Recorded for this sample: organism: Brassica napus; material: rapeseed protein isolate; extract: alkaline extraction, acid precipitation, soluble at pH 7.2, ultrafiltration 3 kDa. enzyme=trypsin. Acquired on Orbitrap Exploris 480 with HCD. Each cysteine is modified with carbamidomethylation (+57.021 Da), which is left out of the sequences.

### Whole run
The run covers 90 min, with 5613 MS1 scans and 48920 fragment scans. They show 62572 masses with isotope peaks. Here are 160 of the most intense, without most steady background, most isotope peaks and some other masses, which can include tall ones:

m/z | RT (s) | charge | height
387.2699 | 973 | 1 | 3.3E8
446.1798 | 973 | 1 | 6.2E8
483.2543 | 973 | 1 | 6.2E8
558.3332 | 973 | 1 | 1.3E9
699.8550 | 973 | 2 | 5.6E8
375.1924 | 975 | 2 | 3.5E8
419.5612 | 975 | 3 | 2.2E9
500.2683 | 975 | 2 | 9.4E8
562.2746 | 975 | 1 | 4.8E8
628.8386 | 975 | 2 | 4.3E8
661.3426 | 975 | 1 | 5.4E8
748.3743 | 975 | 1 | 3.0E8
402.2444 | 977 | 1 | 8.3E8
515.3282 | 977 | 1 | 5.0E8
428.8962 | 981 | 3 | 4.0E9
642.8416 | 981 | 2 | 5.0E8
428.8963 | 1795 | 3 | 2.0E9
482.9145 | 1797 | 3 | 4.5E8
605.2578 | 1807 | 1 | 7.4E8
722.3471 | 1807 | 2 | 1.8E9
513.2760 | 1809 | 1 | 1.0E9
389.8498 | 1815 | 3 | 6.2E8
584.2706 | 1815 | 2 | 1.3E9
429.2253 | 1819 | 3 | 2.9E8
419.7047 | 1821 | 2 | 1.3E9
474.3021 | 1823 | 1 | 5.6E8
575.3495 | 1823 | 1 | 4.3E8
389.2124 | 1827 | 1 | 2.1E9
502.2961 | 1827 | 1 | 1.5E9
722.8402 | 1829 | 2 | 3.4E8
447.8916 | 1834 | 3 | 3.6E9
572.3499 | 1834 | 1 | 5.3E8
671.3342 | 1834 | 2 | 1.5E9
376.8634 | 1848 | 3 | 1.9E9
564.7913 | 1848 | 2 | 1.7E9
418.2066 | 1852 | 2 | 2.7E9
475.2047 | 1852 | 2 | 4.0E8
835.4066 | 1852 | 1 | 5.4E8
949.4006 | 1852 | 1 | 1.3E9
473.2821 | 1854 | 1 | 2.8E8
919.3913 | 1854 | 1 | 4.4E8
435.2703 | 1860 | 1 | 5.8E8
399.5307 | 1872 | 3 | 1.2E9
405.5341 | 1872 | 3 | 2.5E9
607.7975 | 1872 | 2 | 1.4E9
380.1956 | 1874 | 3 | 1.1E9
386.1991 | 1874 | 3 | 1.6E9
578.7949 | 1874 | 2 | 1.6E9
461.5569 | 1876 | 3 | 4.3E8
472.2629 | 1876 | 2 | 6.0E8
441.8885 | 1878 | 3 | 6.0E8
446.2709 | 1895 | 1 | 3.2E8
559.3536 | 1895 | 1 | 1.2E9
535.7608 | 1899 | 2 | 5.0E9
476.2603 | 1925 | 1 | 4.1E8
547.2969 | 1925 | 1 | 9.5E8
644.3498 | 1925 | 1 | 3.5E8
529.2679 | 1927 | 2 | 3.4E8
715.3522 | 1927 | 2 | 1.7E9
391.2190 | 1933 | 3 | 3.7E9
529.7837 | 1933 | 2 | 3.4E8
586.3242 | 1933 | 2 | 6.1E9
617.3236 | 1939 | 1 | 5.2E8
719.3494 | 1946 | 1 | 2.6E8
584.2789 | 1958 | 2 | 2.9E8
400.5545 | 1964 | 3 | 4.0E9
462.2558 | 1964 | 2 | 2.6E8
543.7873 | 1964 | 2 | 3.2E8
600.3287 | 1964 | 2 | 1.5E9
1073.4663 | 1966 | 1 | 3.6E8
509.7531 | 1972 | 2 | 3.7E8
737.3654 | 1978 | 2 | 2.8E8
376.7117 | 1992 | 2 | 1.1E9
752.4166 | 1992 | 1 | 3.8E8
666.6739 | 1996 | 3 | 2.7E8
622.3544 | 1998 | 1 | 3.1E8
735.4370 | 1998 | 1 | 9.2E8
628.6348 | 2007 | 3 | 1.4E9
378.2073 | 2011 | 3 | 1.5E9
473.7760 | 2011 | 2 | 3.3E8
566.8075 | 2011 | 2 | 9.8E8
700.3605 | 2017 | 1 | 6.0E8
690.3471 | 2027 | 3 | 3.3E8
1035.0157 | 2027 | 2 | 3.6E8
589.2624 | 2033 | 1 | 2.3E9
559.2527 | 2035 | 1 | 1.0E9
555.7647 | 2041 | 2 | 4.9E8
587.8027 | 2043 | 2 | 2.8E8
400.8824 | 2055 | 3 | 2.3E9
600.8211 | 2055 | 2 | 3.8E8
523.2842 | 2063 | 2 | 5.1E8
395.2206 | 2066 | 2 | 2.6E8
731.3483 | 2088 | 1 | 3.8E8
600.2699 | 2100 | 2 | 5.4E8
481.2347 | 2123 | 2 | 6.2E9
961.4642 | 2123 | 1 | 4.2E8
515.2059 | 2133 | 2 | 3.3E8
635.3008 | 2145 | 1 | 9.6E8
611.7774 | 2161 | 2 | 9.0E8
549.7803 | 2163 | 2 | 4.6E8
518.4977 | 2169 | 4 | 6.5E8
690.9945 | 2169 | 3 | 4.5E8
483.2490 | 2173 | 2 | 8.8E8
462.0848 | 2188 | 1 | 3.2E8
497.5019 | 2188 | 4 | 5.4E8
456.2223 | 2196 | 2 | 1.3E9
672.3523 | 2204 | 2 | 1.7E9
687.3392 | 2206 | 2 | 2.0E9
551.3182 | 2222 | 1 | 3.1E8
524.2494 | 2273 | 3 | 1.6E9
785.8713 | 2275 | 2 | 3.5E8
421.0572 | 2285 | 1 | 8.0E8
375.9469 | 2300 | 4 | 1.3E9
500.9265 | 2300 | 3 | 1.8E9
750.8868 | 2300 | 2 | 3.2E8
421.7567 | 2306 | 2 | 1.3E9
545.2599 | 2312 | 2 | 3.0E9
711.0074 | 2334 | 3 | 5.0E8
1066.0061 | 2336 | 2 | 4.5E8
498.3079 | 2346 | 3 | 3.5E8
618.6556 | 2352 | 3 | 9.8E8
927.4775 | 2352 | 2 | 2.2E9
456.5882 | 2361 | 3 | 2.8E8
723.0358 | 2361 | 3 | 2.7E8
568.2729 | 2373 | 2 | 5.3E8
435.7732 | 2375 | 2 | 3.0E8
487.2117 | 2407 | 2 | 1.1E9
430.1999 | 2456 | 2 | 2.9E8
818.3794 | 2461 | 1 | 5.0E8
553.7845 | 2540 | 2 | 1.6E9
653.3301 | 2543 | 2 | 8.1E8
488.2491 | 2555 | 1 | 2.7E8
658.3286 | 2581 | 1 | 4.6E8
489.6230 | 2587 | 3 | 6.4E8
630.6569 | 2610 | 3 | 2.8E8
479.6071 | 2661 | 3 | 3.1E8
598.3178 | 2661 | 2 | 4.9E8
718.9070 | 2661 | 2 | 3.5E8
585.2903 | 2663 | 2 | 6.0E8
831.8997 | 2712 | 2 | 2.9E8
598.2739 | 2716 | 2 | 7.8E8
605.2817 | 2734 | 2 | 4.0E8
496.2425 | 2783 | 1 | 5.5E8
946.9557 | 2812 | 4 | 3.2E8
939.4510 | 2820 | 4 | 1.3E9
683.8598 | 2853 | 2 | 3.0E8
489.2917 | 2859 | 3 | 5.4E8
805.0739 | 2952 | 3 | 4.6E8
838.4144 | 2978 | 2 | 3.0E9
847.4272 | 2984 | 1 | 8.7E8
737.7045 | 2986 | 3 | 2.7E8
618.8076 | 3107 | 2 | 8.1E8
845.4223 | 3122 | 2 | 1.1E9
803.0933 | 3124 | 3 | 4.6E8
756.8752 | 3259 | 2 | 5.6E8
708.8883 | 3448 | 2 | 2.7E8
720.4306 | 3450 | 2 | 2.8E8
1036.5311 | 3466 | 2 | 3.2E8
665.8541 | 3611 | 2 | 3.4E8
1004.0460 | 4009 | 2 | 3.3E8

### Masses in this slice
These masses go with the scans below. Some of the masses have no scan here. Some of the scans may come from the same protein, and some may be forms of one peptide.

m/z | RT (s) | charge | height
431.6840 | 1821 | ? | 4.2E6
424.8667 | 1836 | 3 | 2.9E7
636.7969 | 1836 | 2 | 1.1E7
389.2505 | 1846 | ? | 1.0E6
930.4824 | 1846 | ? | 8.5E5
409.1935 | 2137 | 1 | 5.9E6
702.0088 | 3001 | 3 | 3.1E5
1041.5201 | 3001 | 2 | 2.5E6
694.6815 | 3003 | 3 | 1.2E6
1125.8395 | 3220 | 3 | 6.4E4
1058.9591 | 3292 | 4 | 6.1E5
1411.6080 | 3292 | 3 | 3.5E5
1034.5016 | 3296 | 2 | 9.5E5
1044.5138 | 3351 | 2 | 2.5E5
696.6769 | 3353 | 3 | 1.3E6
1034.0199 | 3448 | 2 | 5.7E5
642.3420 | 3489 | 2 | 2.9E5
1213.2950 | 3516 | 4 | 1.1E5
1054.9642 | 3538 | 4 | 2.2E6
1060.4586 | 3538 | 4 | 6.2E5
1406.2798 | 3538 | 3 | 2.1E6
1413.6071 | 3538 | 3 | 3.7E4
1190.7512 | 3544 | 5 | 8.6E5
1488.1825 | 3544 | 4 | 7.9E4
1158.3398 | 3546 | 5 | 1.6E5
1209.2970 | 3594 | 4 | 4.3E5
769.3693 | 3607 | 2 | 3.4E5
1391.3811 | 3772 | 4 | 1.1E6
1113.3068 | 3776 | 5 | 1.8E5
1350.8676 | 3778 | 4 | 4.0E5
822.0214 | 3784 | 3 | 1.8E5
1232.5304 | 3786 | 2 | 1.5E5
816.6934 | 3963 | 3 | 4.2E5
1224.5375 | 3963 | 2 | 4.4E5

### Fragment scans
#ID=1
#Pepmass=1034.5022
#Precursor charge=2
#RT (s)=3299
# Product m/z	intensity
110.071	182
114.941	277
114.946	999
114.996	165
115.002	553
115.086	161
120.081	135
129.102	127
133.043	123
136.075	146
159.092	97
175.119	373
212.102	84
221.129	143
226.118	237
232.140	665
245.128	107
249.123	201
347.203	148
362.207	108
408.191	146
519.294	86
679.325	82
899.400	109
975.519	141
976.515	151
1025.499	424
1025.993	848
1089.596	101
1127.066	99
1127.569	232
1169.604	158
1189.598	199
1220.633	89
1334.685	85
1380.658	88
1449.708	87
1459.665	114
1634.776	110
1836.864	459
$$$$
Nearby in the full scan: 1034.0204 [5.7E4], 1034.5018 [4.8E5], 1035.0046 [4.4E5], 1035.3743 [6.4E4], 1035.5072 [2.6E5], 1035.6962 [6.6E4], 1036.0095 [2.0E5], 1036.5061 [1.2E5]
Match: TFLAGQDNMLSNIN[+0.9840]TVATR as its M+1 isotope
Estimated probability: 0.35
Other contenders: TFLAGQ[+0.9840]DNMLSN[+0.9840]INTVATR (0.25); TFLAGQ[+0.9840]DNMLSNIN[+0.9840]TVATR (0.20); something unlisted (0.20)
Assignments (best match):
mz,ion
120.081,Imm-F
175.119,y1
221.129,a2
249.123,b2
347.203,y3
362.207,b3
976.515,y9
1025.499,precursor-NH3^2
1025.993,precursor-NH3^2+i
1089.596,y10
1220.633,y11
1334.685,y12
1449.708,y13
1634.776,y15

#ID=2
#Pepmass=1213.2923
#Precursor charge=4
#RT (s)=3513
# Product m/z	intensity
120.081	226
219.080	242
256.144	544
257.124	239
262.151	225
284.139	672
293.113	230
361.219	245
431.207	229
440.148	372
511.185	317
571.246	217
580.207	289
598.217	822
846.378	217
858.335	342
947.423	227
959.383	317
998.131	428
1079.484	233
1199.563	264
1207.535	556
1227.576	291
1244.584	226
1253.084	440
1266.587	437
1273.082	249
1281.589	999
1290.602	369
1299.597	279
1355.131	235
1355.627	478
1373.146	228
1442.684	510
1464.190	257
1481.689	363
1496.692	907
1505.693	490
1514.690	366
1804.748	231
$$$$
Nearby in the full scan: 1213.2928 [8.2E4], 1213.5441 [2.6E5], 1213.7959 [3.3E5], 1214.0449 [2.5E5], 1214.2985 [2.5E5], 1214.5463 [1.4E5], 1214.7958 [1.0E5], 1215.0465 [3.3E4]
Match: no peptide assigned

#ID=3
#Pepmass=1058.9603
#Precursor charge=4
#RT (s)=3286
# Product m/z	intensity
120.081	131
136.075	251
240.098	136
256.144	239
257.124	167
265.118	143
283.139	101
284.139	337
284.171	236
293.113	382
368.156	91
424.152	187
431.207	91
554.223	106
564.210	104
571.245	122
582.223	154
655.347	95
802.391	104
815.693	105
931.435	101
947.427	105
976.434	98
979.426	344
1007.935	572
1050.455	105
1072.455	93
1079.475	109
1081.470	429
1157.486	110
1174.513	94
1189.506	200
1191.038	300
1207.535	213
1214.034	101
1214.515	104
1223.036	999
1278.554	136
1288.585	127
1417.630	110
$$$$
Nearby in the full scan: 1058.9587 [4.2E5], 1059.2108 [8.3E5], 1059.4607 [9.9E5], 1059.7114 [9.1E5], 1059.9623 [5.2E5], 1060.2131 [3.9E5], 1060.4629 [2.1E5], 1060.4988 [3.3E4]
Match: YEMASPYTFQGEQQQPWFGPGQEEEVEEEM[+15.9949]SGQVHK
Estimated probability: 0.90
Assignments:
mz,ion
120.081,Imm-F
136.075,Imm-Y
256.144,int PW-CO
257.124,int QQ
265.118,a2
283.139,int PGQ
284.139,int PW
284.171,y2
293.113,b2
424.152,b3
431.207,int PWF
564.210,b5-H2O
582.223,b5
655.347,y6
802.391,y7
815.693,y21^3
931.435,y8
947.427,y17-CH4SO^2
979.426,y17^2
1007.935,y18^2
1072.455,b9-H2O
1081.470,y19^2
1174.513,y20^2
1189.506,y10
1191.038,y21-CH4SO^2
1214.034,y21-H2O^2
1214.515,y21-NH3^2
1223.036,y21^2
1278.554,y22-NH3^2
1288.585,y11
1417.630,y12

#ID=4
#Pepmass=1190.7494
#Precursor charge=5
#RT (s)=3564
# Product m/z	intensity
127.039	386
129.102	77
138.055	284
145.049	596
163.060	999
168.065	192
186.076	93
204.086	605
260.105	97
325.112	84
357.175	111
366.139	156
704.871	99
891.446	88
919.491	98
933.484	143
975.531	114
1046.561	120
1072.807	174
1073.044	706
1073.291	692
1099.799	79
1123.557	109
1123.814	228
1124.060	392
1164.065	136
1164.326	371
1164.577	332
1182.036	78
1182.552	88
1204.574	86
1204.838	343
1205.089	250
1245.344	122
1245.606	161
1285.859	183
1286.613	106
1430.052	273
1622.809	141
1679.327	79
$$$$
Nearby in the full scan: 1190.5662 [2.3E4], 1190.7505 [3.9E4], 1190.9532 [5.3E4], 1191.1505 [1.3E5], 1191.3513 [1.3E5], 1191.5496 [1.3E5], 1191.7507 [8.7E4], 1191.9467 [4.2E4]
Match: none found

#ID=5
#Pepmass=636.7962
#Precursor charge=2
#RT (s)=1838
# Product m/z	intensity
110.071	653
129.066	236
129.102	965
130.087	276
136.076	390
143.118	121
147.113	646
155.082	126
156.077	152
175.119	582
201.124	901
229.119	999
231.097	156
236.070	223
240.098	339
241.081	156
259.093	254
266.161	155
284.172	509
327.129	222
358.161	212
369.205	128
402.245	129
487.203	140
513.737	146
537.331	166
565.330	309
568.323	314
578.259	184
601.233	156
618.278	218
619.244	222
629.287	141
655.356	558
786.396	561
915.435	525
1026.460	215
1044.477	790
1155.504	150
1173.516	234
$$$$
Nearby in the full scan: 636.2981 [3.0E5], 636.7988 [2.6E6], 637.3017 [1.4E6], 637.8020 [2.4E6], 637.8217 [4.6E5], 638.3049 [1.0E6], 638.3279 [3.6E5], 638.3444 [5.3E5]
Match: VEEEMSGQVHK
Estimated probability: 0.99
Assignments:
mz,ion
110.071,Imm-H
129.102,y1-H2O
130.087,y1-NH3
147.113,y1
201.124,a2
229.119,b2
231.097,int EE-CO
241.081,int EE-H2O
259.093,int EE
266.161,y2-H2O
284.172,y2
358.161,b3
487.203,b4
513.737,y9-H2O^2
568.323,y5
578.259,y10-H2O^2
655.356,y6
786.396,y7
915.435,y8
1026.460,y9-H2O
1044.477,y9
1155.504,y10-H2O
1173.516,y10

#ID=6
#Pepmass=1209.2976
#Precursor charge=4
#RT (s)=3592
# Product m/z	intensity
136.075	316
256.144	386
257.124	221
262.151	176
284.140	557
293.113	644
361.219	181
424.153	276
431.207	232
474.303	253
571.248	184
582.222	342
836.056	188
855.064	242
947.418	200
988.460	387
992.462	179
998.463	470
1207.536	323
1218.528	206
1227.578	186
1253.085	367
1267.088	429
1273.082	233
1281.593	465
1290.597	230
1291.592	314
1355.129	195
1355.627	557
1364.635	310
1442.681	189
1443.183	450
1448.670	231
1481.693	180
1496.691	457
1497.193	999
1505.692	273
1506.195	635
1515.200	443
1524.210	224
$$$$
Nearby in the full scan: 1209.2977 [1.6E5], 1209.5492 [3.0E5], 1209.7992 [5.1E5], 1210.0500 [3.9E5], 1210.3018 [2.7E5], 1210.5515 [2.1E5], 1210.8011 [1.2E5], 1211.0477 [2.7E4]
Match: no confident match

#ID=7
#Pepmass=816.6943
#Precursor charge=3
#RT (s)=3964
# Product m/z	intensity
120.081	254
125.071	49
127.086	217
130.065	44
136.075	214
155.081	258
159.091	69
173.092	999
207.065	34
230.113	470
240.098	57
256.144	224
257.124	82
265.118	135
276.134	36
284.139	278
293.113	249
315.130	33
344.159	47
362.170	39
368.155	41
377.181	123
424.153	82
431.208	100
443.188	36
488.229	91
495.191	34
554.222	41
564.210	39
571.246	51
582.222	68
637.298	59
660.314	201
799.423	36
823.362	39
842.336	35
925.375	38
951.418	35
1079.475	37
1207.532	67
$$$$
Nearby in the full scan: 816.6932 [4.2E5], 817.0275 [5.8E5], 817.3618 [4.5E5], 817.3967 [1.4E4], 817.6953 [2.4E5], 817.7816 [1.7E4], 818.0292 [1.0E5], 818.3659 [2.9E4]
Relative to scan 3, the neutral mass is about 1784.75 Da lighter. Shared peaks include scan 3's b2, b3 and b5.
Match: YEMASPYTFQGEQQQPWFGPG
Estimated probability: 0.90
Assignments:
mz,ion
120.081,Imm-F
136.075,Imm-Y
155.081,y2-H2O
159.091,Imm-W
173.092,y2
230.113,y3
256.144,int PW-CO
257.124,int QQ
265.118,a2
276.134,int FQ
284.139,int PW
293.113,b2
315.130,int QGE
344.159,int PYT-H2O
362.170,int PYT
377.181,y4
424.153,b3
431.208,int PWF
443.188,int QGEQ
488.229,int PWFG
495.191,b4
564.210,b5-H2O
582.222,b5
637.298,int PYTFQ
660.314,y6
842.336,b7
925.375,b8-H2O

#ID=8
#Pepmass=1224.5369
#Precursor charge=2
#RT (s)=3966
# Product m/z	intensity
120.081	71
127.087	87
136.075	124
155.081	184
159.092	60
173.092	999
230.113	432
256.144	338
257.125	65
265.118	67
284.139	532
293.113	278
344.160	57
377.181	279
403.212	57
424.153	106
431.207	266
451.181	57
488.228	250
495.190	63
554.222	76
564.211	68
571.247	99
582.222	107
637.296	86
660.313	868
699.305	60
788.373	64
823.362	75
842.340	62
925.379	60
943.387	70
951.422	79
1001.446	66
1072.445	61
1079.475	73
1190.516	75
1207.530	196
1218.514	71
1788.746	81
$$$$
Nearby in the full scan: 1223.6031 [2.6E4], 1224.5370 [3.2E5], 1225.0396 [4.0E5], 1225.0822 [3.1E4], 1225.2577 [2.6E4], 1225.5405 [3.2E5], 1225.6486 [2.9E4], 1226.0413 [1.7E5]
The same neutral mass as scan 7, at another charge and at about the same time. Shared peaks include that scan's b3, b4, b5, b7, y2, y3, y4 and y6.
Match: YEMASPYTFQGEQQQPWFGPG
Estimated probability: 0.99
Assignments:
mz,ion
120.081,Imm-F
136.075,Imm-Y
155.081,y2-H2O
159.092,Imm-W
173.092,y2
230.113,y3
256.144,int PW-CO
257.125,int QQ
265.118,a2
284.139,int PW
293.113,b2
377.181,y4
424.153,b3
431.207,int PWF
488.228,int PWFG
495.190,b4
564.211,b5-H2O
582.222,b5
637.296,int PYTFQ
660.313,y6
788.373,y7
842.340,b7
925.379,b8-H2O
943.387,b8
1072.445,b9-H2O
1190.516,a10
1218.514,b10
1788.746,b15

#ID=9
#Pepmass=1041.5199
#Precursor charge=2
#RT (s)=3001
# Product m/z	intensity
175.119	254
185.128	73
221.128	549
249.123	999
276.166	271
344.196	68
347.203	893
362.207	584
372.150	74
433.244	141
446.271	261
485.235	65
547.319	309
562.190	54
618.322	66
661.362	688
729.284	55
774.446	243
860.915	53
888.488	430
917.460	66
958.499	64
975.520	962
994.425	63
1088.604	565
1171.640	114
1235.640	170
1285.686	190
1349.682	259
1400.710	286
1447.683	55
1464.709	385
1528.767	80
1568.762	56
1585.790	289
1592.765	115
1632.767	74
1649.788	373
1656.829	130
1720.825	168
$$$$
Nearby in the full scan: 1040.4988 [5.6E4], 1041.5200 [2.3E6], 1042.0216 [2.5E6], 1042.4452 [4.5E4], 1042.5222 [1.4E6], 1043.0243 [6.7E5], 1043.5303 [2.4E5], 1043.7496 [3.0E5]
Match: TFLAGQDNM[+15.9949]LSNINTVATR
Estimated probability: 0.99
Assignments:
mz,ion
175.119,y1
185.128,int LA
221.128,a2
249.123,b2
276.166,y2
344.196,b3-H2O
347.203,y3
362.207,b3
372.150,int AGQD
433.244,b4
446.271,y4
547.319,y5
618.322,b6
661.362,y6
774.446,y7
860.915,y16^2
888.488,y8
917.460,y17^2
958.499,y9-NH3
975.520,y9
994.425,b9
1088.604,y10
1171.640,y11-CH4SO
1235.640,y11
1285.686,y12-CH4SO
1349.682,y12
1400.710,y13-CH4SO
1447.683,y13-NH3
1464.709,y13
1528.767,y14-CH4SO
1585.790,y15-CH4SO
1592.765,y14
1632.767,y15-NH3
1649.788,y15
1656.829,y16-CH4SO
1720.825,y16

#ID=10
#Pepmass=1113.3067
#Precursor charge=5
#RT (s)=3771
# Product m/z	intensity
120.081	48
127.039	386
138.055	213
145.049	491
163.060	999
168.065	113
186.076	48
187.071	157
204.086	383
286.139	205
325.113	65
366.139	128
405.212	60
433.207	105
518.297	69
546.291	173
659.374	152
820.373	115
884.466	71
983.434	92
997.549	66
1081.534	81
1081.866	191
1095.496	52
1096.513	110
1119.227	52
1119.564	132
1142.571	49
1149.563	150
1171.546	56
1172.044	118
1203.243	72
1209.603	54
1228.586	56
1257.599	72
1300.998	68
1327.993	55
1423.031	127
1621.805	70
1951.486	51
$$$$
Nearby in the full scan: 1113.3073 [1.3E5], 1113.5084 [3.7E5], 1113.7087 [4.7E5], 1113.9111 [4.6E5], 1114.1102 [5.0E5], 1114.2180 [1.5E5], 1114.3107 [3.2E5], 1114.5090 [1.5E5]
Match: unassigned

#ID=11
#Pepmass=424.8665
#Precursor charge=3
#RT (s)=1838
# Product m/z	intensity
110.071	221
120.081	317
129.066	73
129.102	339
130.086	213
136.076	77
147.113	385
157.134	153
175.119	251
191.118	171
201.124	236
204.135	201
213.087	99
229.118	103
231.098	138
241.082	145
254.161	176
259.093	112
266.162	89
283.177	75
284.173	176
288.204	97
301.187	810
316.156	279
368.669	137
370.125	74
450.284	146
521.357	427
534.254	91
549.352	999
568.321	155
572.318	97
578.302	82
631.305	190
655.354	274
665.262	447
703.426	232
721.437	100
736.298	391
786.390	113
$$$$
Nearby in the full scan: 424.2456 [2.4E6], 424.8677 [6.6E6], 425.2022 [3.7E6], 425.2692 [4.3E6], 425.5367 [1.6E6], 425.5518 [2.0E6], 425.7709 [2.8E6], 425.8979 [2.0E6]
Same neutral mass as scan 5, at another charge and at about the same time. Shared peaks include that scan's b2, y1, y2, y5, y6 and y7.
Match: VEEEMSGQVHK
Estimated probability: 0.99
Assignments:
mz,ion
110.071,Imm-H
129.102,y1-H2O
130.086,y1-NH3
147.113,y1
201.124,a2
229.118,b2
266.162,y2-H2O
284.173,y2
568.321,y5
655.354,y6
786.390,y7

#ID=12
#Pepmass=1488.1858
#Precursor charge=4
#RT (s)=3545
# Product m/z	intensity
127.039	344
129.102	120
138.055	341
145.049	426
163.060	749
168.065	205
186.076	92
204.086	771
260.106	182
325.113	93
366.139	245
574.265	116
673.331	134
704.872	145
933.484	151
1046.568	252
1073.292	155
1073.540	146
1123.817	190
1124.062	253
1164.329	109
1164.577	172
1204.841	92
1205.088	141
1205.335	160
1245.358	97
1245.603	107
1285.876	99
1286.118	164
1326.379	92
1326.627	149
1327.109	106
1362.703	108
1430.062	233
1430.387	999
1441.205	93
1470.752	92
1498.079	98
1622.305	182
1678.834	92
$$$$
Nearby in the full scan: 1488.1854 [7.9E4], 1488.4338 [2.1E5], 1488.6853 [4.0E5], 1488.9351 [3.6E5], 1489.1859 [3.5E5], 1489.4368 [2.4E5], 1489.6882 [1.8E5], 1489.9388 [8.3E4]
Match: no peptide assigned

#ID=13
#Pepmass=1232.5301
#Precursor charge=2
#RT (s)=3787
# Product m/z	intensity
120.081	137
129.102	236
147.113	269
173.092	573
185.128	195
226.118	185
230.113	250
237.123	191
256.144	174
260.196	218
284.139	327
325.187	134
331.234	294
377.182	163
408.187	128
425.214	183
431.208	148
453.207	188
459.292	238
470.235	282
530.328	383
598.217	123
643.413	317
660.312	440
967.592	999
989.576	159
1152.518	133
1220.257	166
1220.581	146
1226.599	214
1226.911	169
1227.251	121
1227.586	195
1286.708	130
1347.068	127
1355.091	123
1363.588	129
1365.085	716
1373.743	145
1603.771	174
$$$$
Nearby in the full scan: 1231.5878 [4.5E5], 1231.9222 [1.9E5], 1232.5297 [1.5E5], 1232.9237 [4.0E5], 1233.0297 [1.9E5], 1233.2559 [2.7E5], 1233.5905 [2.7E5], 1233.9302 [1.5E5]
Compared with scan 7, this peptide measures about 15.98 Da heavier. Shared peaks include scan 7's y2, y3, y4 and y6. Shifted by that mass: scan 7's b5 to 598.217.
Match: YEM[+15.9949]ASPYTFQGEQQQPWFGPG
Estimated probability: 0.90
Assignments:
mz,ion
120.081,Imm-F
173.092,y2
230.113,y3
377.182,y4
598.217,b5
660.312,y6

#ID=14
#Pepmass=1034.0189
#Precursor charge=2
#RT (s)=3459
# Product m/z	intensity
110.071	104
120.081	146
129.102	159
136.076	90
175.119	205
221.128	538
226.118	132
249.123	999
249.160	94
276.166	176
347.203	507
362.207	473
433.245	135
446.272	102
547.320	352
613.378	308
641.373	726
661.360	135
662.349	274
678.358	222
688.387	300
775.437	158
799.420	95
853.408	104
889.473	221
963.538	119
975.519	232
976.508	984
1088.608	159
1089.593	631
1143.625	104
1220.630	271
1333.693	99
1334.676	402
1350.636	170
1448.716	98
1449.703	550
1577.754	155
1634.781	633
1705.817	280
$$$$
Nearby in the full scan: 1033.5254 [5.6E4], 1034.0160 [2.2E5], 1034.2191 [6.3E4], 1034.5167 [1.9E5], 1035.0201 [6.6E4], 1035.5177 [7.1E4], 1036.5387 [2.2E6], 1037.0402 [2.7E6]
Relative to scan 9, the neutral mass is about 15.00 Da lighter. The peaks in common include scan 9's b2, b3, b4, y1, y2, y3, y4 and y5. Moved by the same mass: scan 9's y11 to 1220.630, y12 to 1334.676, y13 to 1449.703, y14 to 1577.754, y15 to 1634.781.
Match: TFLAGQDNMLSNIN[+0.9840]TVATR
Estimated probability: 0.85
Other contenders: something unlisted (0.15)
Assignments:
mz,ion
120.081,Imm-F
175.119,y1
221.128,a2
249.123,b2
276.166,y2
347.203,y3
362.207,b3
433.245,b4
446.272,y4
547.320,y5
662.349,y6
775.437,y7
853.408,y16^2
889.473,y8
976.508,y9
1089.593,y10
1220.630,y11
1334.676,y12
1449.703,y13
1577.754,y14
1634.781,y15
1705.817,y16

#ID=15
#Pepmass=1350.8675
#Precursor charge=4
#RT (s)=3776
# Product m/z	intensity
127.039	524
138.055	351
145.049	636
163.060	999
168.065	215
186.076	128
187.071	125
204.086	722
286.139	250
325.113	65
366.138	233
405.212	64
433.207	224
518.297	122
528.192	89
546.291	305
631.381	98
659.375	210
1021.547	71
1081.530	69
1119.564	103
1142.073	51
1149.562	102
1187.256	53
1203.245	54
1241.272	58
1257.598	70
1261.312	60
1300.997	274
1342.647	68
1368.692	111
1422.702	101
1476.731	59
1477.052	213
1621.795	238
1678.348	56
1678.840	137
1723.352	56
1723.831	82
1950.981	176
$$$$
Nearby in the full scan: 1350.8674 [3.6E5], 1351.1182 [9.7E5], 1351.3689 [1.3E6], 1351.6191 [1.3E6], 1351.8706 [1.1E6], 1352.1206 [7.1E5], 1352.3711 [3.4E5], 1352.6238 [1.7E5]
Match: GEVFILPAGHPFAILSQDENFVAVGFGIHASN[+1702.5813]STR
Estimated probability: 0.90
Assignments:
mz,ion
138.055,ox HexNAc fragment
168.065,ox HexNAc-2H2O
186.076,ox HexNAc-H2O
187.071,b2
204.086,ox HexNAc
286.139,b3
366.138,ox HexHexNAc
405.212,a4
433.207,b4
518.297,a5
528.192,ox Hex2HexNAc
546.291,b5
631.381,a6
659.375,b6
1021.547,b10
1142.073,b21^2
1300.997,Y1^3
1368.692,Y2^3
1422.702,Y3^3
1950.981,Y1^2

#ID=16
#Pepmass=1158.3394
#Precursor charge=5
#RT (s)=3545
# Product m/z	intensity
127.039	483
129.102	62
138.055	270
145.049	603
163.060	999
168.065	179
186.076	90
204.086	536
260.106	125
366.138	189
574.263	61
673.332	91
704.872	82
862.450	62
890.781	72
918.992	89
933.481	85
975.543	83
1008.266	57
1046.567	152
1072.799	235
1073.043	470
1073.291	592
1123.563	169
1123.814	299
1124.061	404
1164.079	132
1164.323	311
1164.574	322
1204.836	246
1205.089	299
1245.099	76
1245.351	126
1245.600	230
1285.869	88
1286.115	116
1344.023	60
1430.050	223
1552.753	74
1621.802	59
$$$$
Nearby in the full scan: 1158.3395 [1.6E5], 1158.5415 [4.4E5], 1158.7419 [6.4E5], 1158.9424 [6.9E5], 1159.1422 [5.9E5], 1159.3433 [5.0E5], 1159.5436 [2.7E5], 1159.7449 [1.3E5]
Match: VCKGEVFILPAGHPFAILSQDENFVAVGFGIHASN[+1702.5813]STR
Estimated probability: 0.90
Assignments:
mz,ion
138.055,ox HexNAc fragment
168.065,ox HexNAc-2H2O
186.076,ox HexNAc-H2O
204.086,ox HexNAc
260.106,b2
366.138,ox HexHexNAc
574.263,b5
673.332,b6
704.872,b13^2
862.450,b16^2
890.781,b24^3
918.992,b17^2
933.481,b8
975.543,b18^2
1046.567,b9
1072.799,Y1^4
1073.043,Y1^4+i
1073.291,Y1^4+2i
1123.563,Y2^4
1123.814,Y2^4+i
1124.061,Y2^4+2i
1164.079,Y3^4
1164.323,Y3^4+i
1164.574,Y3^4+2i
1245.099,Y5^4
1245.351,Y5^4+i
1245.600,Y5^4+2i
1430.050,Y1^3

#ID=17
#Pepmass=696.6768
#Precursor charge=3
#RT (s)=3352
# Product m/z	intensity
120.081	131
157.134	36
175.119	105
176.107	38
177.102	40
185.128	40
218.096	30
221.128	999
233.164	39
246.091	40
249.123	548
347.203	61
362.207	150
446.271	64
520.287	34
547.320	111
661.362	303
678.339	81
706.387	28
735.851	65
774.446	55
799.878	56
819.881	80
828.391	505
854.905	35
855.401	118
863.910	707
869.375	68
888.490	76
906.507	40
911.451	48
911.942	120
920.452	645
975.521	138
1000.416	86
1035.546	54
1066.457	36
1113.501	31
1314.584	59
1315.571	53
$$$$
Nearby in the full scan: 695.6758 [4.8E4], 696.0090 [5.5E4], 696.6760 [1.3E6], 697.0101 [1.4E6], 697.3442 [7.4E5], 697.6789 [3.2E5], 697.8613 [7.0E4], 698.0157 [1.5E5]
Against scan 9, the neutral mass is about 5.98 Da heavier. The peaks in common include that scan's y1, y3, y4, y5, y6, y7, y8 and y9. Shifted by that mass, divided by the ion's charge: that scan's b9 to 1000.416, y16^2 to 863.910, y17^2 to 920.452.
Match: TFLAGQDNMLSNINTVATR with a sodium ion in place of a proton (+21.982 Da) (unlocalised)
Estimated probability: 0.90
Assignments:
mz,ion
120.081,Imm-F
157.134,int LA-CO
175.119,y1
185.128,int LA
218.096,int NM-CO
221.128,a2
246.091,int NM
249.123,b2
347.203,y3
362.207,b3
446.271,y4
547.320,y5
661.362,y6
735.851,y13^2
774.446,y7
799.878,y14^2
819.881,y15-NH3^2
828.391,y15^2
854.905,y16-H2O^2
855.401,y16-NH3^2
863.910,y16^2
869.375,b8
888.490,y8
911.451,y17-H2O^2
911.942,y17-NH3^2
920.452,y17^2
975.521,y9
1000.416,b9
1113.501,b10
1314.584,b12

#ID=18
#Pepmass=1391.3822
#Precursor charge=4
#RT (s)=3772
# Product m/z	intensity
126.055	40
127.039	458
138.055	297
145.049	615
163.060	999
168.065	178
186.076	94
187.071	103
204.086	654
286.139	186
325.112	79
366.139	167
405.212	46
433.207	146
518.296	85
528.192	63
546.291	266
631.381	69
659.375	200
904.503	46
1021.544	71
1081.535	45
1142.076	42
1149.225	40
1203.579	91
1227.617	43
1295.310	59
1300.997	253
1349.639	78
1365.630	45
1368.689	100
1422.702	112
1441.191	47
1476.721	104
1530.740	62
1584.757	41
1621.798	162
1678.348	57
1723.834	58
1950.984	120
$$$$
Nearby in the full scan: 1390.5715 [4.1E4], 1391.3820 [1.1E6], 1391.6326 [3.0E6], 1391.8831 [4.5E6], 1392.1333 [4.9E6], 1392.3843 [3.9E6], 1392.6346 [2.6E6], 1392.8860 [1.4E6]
Match: GEVFILPAGHPFAILSQDENFVAVGFGIHASN[+1864.6342]STR
Estimated probability: 0.90
Assignments:
mz,ion
138.055,ox HexNAc fragment
168.065,ox HexNAc-2H2O
186.076,ox HexNAc-H2O
187.071,b2
204.086,ox HexNAc
286.139,b3
366.139,ox HexHexNAc
405.212,a4
433.207,b4
518.296,a5
528.192,ox Hex2HexNAc
546.291,b5
631.381,a6
659.375,b6
1021.544,b10
1142.076,b21^2
1227.617,y12-H2O
1300.997,Y1^3
1368.689,Y2^3
1422.702,Y3^3
1476.721,Y4^3
1530.740,Y5^3
1950.984,Y1^2

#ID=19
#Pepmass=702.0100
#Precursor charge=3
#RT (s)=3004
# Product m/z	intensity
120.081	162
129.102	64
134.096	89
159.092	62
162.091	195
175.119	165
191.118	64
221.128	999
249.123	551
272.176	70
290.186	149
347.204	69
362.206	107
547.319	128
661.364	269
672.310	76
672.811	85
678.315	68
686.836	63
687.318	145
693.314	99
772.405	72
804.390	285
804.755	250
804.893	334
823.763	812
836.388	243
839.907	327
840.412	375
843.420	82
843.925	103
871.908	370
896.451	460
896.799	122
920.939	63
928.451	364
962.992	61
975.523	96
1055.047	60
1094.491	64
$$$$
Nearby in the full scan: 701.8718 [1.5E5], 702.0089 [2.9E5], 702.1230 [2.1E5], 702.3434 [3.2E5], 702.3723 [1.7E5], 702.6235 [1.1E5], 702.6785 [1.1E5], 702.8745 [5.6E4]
Match: TFLAGQDNM[+15.9949]LSNINTVATR and a sodium ion in place of a proton (+21.982 Da), position not fixed by the fragments
Estimated probability: 0.40
Other contenders: something unlisted (0.60)
Assignments:
mz,ion
120.081,Imm-F
175.119,y1
221.128,a2
249.123,b2
347.204,y3
362.206,b3
547.319,y5
661.364,y6
804.390,y15-CH4SO^2
804.893,y15-CH4SO^2+i
836.388,y15^2
839.907,y16-CH4SO^2
840.412,y16-CH4SO^2+i
871.908,y16^2
896.451,y17-CH4SO^2
928.451,y17^2
975.523,y9

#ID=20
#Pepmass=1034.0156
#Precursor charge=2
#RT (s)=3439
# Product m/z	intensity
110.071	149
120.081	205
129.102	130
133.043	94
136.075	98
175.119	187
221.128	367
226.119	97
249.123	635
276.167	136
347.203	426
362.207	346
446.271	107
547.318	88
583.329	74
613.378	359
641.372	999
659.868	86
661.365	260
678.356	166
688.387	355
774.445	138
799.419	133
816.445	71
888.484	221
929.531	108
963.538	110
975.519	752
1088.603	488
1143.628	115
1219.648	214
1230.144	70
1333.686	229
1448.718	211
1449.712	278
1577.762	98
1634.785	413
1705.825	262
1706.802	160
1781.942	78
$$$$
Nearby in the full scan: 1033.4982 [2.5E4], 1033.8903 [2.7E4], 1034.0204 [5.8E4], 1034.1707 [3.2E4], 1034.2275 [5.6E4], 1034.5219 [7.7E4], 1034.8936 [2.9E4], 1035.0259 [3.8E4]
The same precursor as scan 14 and at about the same time. A modification may sit on another residue here, which would move the fragments between the two sites. Recurring here: that scan's y1, y2, y3, y4, y5, y14, y15 and y16.
Match: TFLAGQ[+0.9840]DNMLSNINTVATR
Estimated probability: 0.98
Assignments:
mz,ion
120.081,Imm-F
175.119,y1
221.128,a2
249.123,b2
276.167,y2
347.203,y3
362.207,b3
446.271,y4
547.318,y5
661.365,y6
774.445,y7
888.484,y8
975.519,y9
1088.603,y10
1219.648,y11
1333.686,y12
1448.718,y13
1449.712,y13+i
1577.762,y14
1634.785,y15
1705.825,y16

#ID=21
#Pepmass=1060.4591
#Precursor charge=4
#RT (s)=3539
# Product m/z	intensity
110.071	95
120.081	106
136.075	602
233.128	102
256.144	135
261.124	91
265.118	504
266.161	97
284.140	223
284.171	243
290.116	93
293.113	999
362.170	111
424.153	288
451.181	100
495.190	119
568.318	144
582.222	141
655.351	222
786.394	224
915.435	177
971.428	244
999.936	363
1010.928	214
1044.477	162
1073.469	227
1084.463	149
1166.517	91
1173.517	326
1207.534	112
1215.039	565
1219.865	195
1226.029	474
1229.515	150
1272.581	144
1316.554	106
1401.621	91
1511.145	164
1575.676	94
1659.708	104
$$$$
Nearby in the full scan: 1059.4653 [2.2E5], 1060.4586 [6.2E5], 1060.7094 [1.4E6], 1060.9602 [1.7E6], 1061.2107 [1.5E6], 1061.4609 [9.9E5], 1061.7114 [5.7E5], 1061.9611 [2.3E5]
Against scan 3, this peptide measures about 6.00 Da heavier. Recurring here: scan 3's b2, b3, b5, y2 and y6.
Match: YEMASPYTFQGEQQQPWFGPGQEEEVEEEMSGQVHK with a sodium ion in place of a proton (+21.982 Da); the site is not settled
Estimated probability: 0.90
Assignments:
mz,ion
110.071,Imm-H
120.081,Imm-F
136.075,Imm-Y
233.128,int PY-CO
256.144,int PW-CO
261.124,int PY
265.118,a2
266.161,y2-H2O
284.140,int PW
284.171,y2
290.116,int MAS
293.113,b2
362.170,int PYT
424.153,b3
495.190,b4
568.318,y5
582.222,b5
655.351,y6
786.394,y7
915.435,y8
971.428,y17^2
999.936,y18^2
1044.477,y9
1073.469,y19^2
1166.517,y20^2
1173.517,y10
1215.039,y21^2
1219.865,y31^3
1272.581,y11
1401.621,y12
1511.145,y26^2
1659.708,y14

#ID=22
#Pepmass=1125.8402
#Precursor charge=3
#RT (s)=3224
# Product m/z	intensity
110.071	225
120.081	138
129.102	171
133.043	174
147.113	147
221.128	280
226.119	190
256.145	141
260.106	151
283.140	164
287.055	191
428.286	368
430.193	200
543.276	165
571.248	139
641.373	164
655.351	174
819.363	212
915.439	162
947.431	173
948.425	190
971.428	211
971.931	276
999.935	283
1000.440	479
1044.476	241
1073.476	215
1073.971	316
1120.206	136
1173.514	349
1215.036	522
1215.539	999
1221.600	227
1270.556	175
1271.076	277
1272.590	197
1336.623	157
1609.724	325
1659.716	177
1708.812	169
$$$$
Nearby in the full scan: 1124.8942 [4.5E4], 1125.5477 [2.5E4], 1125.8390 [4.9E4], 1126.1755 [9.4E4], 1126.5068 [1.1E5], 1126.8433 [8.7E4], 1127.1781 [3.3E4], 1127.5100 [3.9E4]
Against scan 5, this peptide measures about 2102.92 Da heavier. Shared peaks include that scan's y1, y6, y8 and y10.
Match: TFQGEQQQPWFGPGQEEEVEEEMSGQVHK
Estimated probability: 0.90
Assignments:
mz,ion
110.071,Imm-H
120.081,Imm-F
129.102,y1-H2O
147.113,y1
221.128,a2
226.119,int QP
283.140,int PGQ
655.351,y6
819.363,b7
915.439,y8
947.431,b8
971.428,y17^2
971.931,y17^2+i
999.935,y18^2
1000.440,y26^3
1044.476,b9
1073.476,y19^2
1073.971,y19^2+i
1173.514,y10
1215.036,y21^2
1215.539,y21^2+i
1270.556,y22-NH3^2
1272.590,y11
1659.716,y14

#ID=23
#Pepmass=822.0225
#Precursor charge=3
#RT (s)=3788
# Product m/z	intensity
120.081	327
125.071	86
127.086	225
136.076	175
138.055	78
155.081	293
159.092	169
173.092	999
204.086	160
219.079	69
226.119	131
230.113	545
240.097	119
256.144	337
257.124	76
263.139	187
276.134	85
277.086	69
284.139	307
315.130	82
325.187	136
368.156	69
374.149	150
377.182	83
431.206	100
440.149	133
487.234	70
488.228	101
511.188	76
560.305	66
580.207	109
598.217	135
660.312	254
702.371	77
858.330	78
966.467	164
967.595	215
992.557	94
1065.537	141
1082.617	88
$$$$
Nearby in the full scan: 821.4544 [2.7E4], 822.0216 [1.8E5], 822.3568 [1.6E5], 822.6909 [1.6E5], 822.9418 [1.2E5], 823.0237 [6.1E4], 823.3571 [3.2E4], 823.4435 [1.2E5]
The same neutral mass as scan 13, at another charge and at about the same time. The peaks in common include scan 13's b5, y2, y3, y4 and y6.
Match: YEM[+15.9949]ASPYTFQGEQQQPWFGPG
Estimated probability: 0.90
Assignments:
mz,ion
120.081,Imm-F
136.076,Imm-Y
155.081,y2-H2O
159.092,Imm-W
173.092,y2
219.079,int M[+15.9949]A
226.119,int QP
230.113,y3
256.144,int PW-CO
257.124,int QQ
276.134,int FQ
277.086,int EM[+15.9949]
284.139,int PW
315.130,int QGE
377.182,y4
431.206,int PWF
440.149,b3
488.228,int PWFG
511.188,b4
580.207,b5-H2O
598.217,b5
660.312,y6
858.330,b7

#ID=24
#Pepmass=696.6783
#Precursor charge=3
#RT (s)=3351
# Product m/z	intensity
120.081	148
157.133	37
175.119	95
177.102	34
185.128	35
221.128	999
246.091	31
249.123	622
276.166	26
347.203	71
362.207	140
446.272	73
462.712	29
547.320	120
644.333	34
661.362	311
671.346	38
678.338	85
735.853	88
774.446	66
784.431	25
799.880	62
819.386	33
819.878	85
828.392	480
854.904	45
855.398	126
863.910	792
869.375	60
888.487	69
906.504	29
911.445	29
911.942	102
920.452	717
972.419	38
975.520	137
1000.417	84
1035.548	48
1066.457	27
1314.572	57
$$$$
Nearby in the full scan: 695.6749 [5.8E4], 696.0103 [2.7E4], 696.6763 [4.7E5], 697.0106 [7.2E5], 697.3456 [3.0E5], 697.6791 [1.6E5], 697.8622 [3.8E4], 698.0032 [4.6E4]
Same precursor as scan 17 and at about the same time. Shared peaks include scan 17's y7, y8, y9, y13^2, y14^2, y15^2, y16^2 and y17^2.
Match: TFLAGQDNMLSNINTVATR, carrying a sodium ion in place of a proton (+21.982 Da) at an undetermined site
Estimated probability: 0.90
Assignments:
mz,ion
120.081,Imm-F
157.133,int LA-CO
175.119,y1
185.128,int LA
221.128,a2
246.091,int NM
249.123,b2
276.166,y2
347.203,y3
362.207,b3
446.272,y4
547.320,y5
644.333,y6-NH3
661.362,y6
735.853,y13^2
774.446,y7
799.880,y14^2
819.386,y15-H2O^2
819.878,y15-NH3^2
828.392,y15^2
854.904,y16-H2O^2
855.398,y16-NH3^2
863.910,y16^2
869.375,b8
888.487,y8
911.445,y17-H2O^2
911.942,y17-NH3^2
920.452,y17^2
972.419,a9
975.520,y9
1000.417,b9
1314.572,b12

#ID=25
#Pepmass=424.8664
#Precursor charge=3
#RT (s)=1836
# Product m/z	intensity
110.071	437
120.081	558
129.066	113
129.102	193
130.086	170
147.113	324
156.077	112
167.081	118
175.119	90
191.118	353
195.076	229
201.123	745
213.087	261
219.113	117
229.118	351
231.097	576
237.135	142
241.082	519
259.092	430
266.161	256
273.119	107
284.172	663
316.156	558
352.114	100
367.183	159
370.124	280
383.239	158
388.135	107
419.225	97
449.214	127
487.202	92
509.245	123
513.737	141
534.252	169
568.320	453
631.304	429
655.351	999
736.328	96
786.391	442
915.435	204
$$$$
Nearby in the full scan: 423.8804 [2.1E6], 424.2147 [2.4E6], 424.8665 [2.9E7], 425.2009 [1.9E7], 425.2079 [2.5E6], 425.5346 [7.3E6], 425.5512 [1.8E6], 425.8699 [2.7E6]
Same precursor as scan 11 and at about the same time. The peaks in common include that scan's b2, y1, y2, y5, y6 and y7.
Match: VEEEMSGQVHK
Estimated probability: 0.99
Assignments:
mz,ion
110.071,Imm-H
129.102,y1-H2O
130.086,y1-NH3
147.113,y1
201.123,a2
229.118,b2
231.097,int EE-CO
237.135,int VH
241.082,int EE-H2O
259.092,int EE
266.161,y2-H2O
273.119,int SGQ
284.172,y2
370.124,int EEE-H2O
383.239,y3
388.135,int EEE
449.214,y8-H2O^2
487.202,b4
513.737,y9-H2O^2
568.320,y5
655.351,y6
786.391,y7
915.435,y8

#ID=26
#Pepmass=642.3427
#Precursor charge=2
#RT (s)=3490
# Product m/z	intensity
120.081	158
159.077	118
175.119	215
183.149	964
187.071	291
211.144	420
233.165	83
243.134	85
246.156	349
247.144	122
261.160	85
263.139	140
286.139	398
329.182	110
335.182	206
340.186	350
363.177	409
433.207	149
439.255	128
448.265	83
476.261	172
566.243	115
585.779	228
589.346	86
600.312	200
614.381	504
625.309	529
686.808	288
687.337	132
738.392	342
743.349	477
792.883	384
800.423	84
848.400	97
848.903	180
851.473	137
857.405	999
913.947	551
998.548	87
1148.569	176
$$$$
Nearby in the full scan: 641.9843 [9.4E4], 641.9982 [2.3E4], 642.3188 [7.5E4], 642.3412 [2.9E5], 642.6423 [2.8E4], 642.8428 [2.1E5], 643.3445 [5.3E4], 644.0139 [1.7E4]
Match: GEVFILPAGHPF
Estimated probability: 0.99
Assignments:
mz,ion
120.081,Imm-F
159.077,a2
187.071,b2
263.139,y2
286.139,b3
363.177,int PAGH
433.207,b4
625.309,y6
738.392,y7
851.473,y8
998.548,y9

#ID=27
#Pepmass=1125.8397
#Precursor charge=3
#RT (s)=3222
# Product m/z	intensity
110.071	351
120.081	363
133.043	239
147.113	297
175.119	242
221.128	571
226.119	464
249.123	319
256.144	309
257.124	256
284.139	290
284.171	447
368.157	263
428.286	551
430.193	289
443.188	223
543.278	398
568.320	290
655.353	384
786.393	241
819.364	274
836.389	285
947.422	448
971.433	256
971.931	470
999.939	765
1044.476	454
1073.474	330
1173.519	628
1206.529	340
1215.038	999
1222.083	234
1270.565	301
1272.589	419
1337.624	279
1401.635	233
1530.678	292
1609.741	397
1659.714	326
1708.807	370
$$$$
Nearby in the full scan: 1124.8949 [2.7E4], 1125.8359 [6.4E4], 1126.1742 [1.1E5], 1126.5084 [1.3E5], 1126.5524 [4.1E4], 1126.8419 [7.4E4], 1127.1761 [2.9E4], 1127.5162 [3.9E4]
Same precursor as scan 22 and at about the same time. Shared peaks include scan 22's y6, y10, y11, y14, y17^2, y18^2, y19^2 and y21^2.
Match: TFQGEQQQPWFGPGQEEEVEEEMSGQVHK
Estimated probability: 0.99
Assignments:
mz,ion
110.071,Imm-H
120.081,Imm-F
147.113,y1
221.128,a2
226.119,int QP
249.123,b2
256.144,int PW-CO
257.124,int QQ
284.139,int PW
284.171,y2
443.188,int QGEQ
568.320,y5
655.353,y6
786.393,y7
819.364,b7
947.422,b8
971.433,y17^2
971.931,y17^2+i
999.939,y18^2
1044.476,b9
1073.474,y19^2
1173.519,y10
1206.529,y21-NH3^2
1215.038,y21^2
1270.565,y22-NH3^2
1272.589,y11
1401.635,y12
1530.678,y13
1659.714,y14

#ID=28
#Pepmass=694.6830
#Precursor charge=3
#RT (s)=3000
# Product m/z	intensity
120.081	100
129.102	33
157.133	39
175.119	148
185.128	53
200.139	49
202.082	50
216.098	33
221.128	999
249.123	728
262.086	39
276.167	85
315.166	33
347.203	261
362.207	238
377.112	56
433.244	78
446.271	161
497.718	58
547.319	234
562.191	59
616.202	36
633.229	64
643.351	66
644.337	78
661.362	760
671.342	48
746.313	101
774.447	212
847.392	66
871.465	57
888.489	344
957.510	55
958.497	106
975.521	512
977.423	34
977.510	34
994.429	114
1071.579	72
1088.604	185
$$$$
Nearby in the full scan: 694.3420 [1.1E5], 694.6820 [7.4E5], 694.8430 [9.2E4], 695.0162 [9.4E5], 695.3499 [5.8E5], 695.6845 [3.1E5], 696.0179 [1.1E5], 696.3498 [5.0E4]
Same neutral mass as scan 9, at another charge and at about the same time. Recurring here: scan 9's y3, y4, y5, y6, y7, y8, y9 and y10.
Match: TFLAGQDNM[+15.9949]LSNINTVATR
Estimated probability: 0.99
Assignments:
mz,ion
120.081,Imm-F
157.133,int LA-CO
175.119,y1
185.128,int LA
202.082,int SN
216.098,int NT
221.128,a2
249.123,b2
262.086,int NM[+15.9949]
276.167,y2
315.166,int LSN
347.203,y3
362.207,b3
377.112,int DNM[+15.9949]
433.244,b4
446.271,y4
547.319,y5
643.351,y6-H2O
644.337,y6-NH3
661.362,y6
774.447,y7
847.392,b8
871.465,y8-NH3
888.489,y8
957.510,y9-H2O
958.497,y9-NH3
975.521,y9
994.429,b9
1071.579,y10-NH3
1088.604,y10

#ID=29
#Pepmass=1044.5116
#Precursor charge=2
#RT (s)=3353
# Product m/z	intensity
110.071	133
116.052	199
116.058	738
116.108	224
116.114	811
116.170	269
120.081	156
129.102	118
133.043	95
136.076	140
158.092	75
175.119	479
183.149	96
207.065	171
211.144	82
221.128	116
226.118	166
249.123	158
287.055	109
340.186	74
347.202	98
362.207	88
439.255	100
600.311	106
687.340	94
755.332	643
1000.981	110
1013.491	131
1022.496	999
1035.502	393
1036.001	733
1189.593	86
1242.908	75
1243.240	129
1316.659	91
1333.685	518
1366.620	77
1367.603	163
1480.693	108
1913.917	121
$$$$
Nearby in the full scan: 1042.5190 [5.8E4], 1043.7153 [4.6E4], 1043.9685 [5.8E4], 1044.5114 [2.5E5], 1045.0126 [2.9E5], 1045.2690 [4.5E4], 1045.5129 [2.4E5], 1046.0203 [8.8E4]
Match: TFLAGQDNMLSNINTVATR with a sodium ion in place of a proton (+21.982 Da); the site is not settled
Estimated probability: 0.40
Other contenders: something unlisted (0.60)
Assignments:
mz,ion
120.081,Imm-F
158.092,y1-NH3
175.119,y1
221.128,a2
249.123,b2
347.202,y3
362.207,b3
600.311,b6-H2O
755.332,b7
1035.502,precursor-H2O^2
1036.001,precursor-NH3^2
1316.659,y12-NH3
1333.685,y12

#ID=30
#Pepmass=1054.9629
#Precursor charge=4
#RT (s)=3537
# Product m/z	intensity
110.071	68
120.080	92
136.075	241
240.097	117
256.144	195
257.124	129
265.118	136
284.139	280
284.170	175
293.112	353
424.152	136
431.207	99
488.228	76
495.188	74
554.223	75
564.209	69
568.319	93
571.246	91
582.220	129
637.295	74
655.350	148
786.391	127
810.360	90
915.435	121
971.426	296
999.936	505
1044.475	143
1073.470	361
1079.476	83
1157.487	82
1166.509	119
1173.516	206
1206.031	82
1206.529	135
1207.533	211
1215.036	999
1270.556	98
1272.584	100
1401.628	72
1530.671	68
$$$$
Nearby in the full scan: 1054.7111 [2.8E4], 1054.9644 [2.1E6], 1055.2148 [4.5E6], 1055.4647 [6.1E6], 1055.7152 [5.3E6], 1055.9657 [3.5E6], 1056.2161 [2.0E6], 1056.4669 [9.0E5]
Compared with scan 3, this peptide measures about 15.99 Da lighter. Shared peaks include that scan's b2, b3, b5, y2 and y6. Shifted by that mass: that scan's y7 to 786.391, y8 to 915.435, y10 to 1173.516, y11 to 1272.584, y12 to 1401.628.
Match: YEMASPYTFQGEQQQPWFGPGQEEEVEEEMSGQVHK
Estimated probability: 0.99
Assignments:
mz,ion
110.071,Imm-H
120.080,Imm-F
136.075,Imm-Y
256.144,int PW-CO
257.124,int QQ
265.118,a2
284.139,int PW
284.170,y2
293.112,b2
424.152,b3
431.207,int PWF
488.228,int PWFG
495.188,b4
554.223,a5
564.209,b5-H2O
568.319,y5
582.220,b5
637.295,int PYTFQ
655.350,y6
786.391,y7
810.360,y21^3
915.435,y8
971.426,y17^2
999.936,y18^2
1044.475,y9
1073.470,y19^2
1166.509,y20^2
1173.516,y10
1206.031,y21-H2O^2
1206.529,y21-NH3^2
1215.036,y21^2
1270.556,y22-NH3^2
1272.584,y11
1401.628,y12
1530.671,y13

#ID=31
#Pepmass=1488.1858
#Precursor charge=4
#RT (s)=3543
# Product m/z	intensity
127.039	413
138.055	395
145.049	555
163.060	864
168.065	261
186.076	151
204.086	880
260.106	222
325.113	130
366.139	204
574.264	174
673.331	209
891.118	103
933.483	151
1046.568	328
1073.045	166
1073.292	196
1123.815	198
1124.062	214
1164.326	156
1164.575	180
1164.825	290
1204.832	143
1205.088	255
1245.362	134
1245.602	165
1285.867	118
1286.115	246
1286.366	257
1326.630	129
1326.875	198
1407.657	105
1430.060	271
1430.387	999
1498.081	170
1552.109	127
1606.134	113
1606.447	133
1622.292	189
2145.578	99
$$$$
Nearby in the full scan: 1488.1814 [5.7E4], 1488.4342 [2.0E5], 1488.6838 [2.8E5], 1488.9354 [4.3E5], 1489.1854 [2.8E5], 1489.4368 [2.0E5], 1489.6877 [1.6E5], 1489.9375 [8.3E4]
Match: none found

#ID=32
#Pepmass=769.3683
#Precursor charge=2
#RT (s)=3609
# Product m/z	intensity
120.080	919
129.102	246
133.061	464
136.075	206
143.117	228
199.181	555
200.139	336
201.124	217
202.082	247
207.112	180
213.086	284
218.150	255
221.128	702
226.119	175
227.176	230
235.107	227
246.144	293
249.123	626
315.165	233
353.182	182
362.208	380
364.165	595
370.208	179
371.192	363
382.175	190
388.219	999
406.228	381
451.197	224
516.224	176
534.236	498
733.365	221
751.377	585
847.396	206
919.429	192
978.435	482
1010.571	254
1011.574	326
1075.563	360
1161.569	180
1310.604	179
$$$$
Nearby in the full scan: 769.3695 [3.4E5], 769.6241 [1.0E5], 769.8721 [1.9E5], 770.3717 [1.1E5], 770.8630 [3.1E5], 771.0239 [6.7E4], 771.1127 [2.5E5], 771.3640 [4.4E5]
Relative to scan 28, this peptide measures about 544.31 Da lighter. Recurring here: scan 28's b2, b3 and b8.
Match: TFLAGQDNMLSNIN
Estimated probability: 0.99
Assignments:
mz,ion
120.080,Imm-F
133.061,y1
221.128,a2
246.144,y2
249.123,b2
315.165,int LSN
362.208,b3
370.208,int LAGQ
847.396,b8
978.435,b9

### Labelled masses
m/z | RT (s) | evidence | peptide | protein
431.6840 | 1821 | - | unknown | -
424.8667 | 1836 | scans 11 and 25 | VEEEMSGQVHK | hypothetical protein (A0A078H9R3)
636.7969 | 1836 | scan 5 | VEEEMSGQVHK | hypothetical protein (A0A078H9R3)
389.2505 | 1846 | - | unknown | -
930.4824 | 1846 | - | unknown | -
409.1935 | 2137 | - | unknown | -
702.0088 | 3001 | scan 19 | TFLAGQDNM[+15.9949]LSNINTVATR, carrying a sodium ion in place of a proton (+21.982 Da) at an undetermined site (only a guess) | hypothetical protein (A0A078H9R3), if the peptide is right
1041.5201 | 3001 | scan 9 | TFLAGQDNM[+15.9949]LSNINTVATR | hypothetical protein (A0A078H9R3)
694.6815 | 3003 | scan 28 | TFLAGQDNM[+15.9949]LSNINTVATR | hypothetical protein (A0A078H9R3)
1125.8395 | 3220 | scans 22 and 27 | TFQGEQQQPWFGPGQEEEVEEEMSGQVHK | hypothetical protein (A0A078H9R3)
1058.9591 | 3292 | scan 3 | YEMASPYTFQGEQQQPWFGPGQEEEVEEEM[+15.9949]SGQVHK | hypothetical protein (A0A078H9R3)
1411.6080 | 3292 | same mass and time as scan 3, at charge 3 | YEMASPYTFQGEQQQPWFGPGQEEEVEEEM[+15.9949]SGQVHK | hypothetical protein (A0A078H9R3)
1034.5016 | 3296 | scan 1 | TFLAGQDNMLSNIN[+0.9840]TVATR as its M+1 isotope (modification uncertain) | hypothetical protein (A0A078H9R3)
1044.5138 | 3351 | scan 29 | TFLAGQDNMLSNINTVATR and a sodium ion in place of a proton (+21.982 Da), position not fixed by the fragments (only a guess) | hypothetical protein (A0A078H9R3), if the peptide is right
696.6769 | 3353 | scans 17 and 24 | TFLAGQDNMLSNINTVATR with a sodium ion in place of a proton (+21.982 Da); the site is not settled | hypothetical protein (A0A078H9R3)
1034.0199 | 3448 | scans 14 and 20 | TFLAGQ[+0.9840]DNMLSNINTVATR | hypothetical protein (A0A078H9R3)
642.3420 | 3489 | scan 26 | GEVFILPAGHPF | hypothetical protein (A0A078H9R3)
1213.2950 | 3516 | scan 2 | unknown | -
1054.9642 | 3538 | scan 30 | YEMASPYTFQGEQQQPWFGPGQEEEVEEEMSGQVHK | hypothetical protein (A0A078H9R3)
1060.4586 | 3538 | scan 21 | YEMASPYTFQGEQQQPWFGPGQEEEVEEEMSGQVHK with a sodium ion in place of a proton (+21.982 Da); the site is not settled | hypothetical protein (A0A078H9R3)
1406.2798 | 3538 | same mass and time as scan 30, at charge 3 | YEMASPYTFQGEQQQPWFGPGQEEEVEEEMSGQVHK | hypothetical protein (A0A078H9R3)
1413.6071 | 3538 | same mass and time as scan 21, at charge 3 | YEMASPYTFQGEQQQPWFGPGQEEEVEEEMSGQVHK, carrying a sodium ion in place of a proton (+21.982 Da) at an undetermined site | hypothetical protein (A0A078H9R3)
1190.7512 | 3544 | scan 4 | unknown | -
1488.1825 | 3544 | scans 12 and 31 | unknown | -
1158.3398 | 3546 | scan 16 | VCKGEVFILPAGHPFAILSQDENFVAVGFGIHASN[+1702.5813]STR | hypothetical protein (A0A078H9R3)
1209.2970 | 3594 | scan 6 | unknown | -
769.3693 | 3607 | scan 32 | TFLAGQDNMLSNIN | hypothetical protein (A0A078H9R3)
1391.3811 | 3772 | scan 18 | GEVFILPAGHPFAILSQDENFVAVGFGIHASN[+1864.6342]STR | hypothetical protein (A0A078H9R3)
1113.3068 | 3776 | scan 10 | unknown | -
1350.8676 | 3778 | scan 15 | GEVFILPAGHPFAILSQDENFVAVGFGIHASN[+1702.5813]STR | hypothetical protein (A0A078H9R3)
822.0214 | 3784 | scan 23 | YEM[+15.9949]ASPYTFQGEQQQPWFGPG | hypothetical protein (A0A078H9R3)
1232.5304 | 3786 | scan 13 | YEM[+15.9949]ASPYTFQGEQQQPWFGPG | hypothetical protein (A0A078H9R3)
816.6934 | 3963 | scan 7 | YEMASPYTFQGEQQQPWFGPG | hypothetical protein (A0A078H9R3)
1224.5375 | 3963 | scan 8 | YEMASPYTFQGEQQQPWFGPG | hypothetical protein (A0A078H9R3)

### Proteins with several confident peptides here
- Scans 1, 3, 5, 7, 8, 9, 11, 13, 14, 15, 16, 17, 18, 20, 21, 22, 23, 24, 25, 26, 27, 28, 30 and 32: 9 peptides of hypothetical protein (BnaA01g24560D, A0A078H9R3). These scans cover residues 342-377 and 382-438 of its 486 residues. Scans 19 and 29 may belong here too.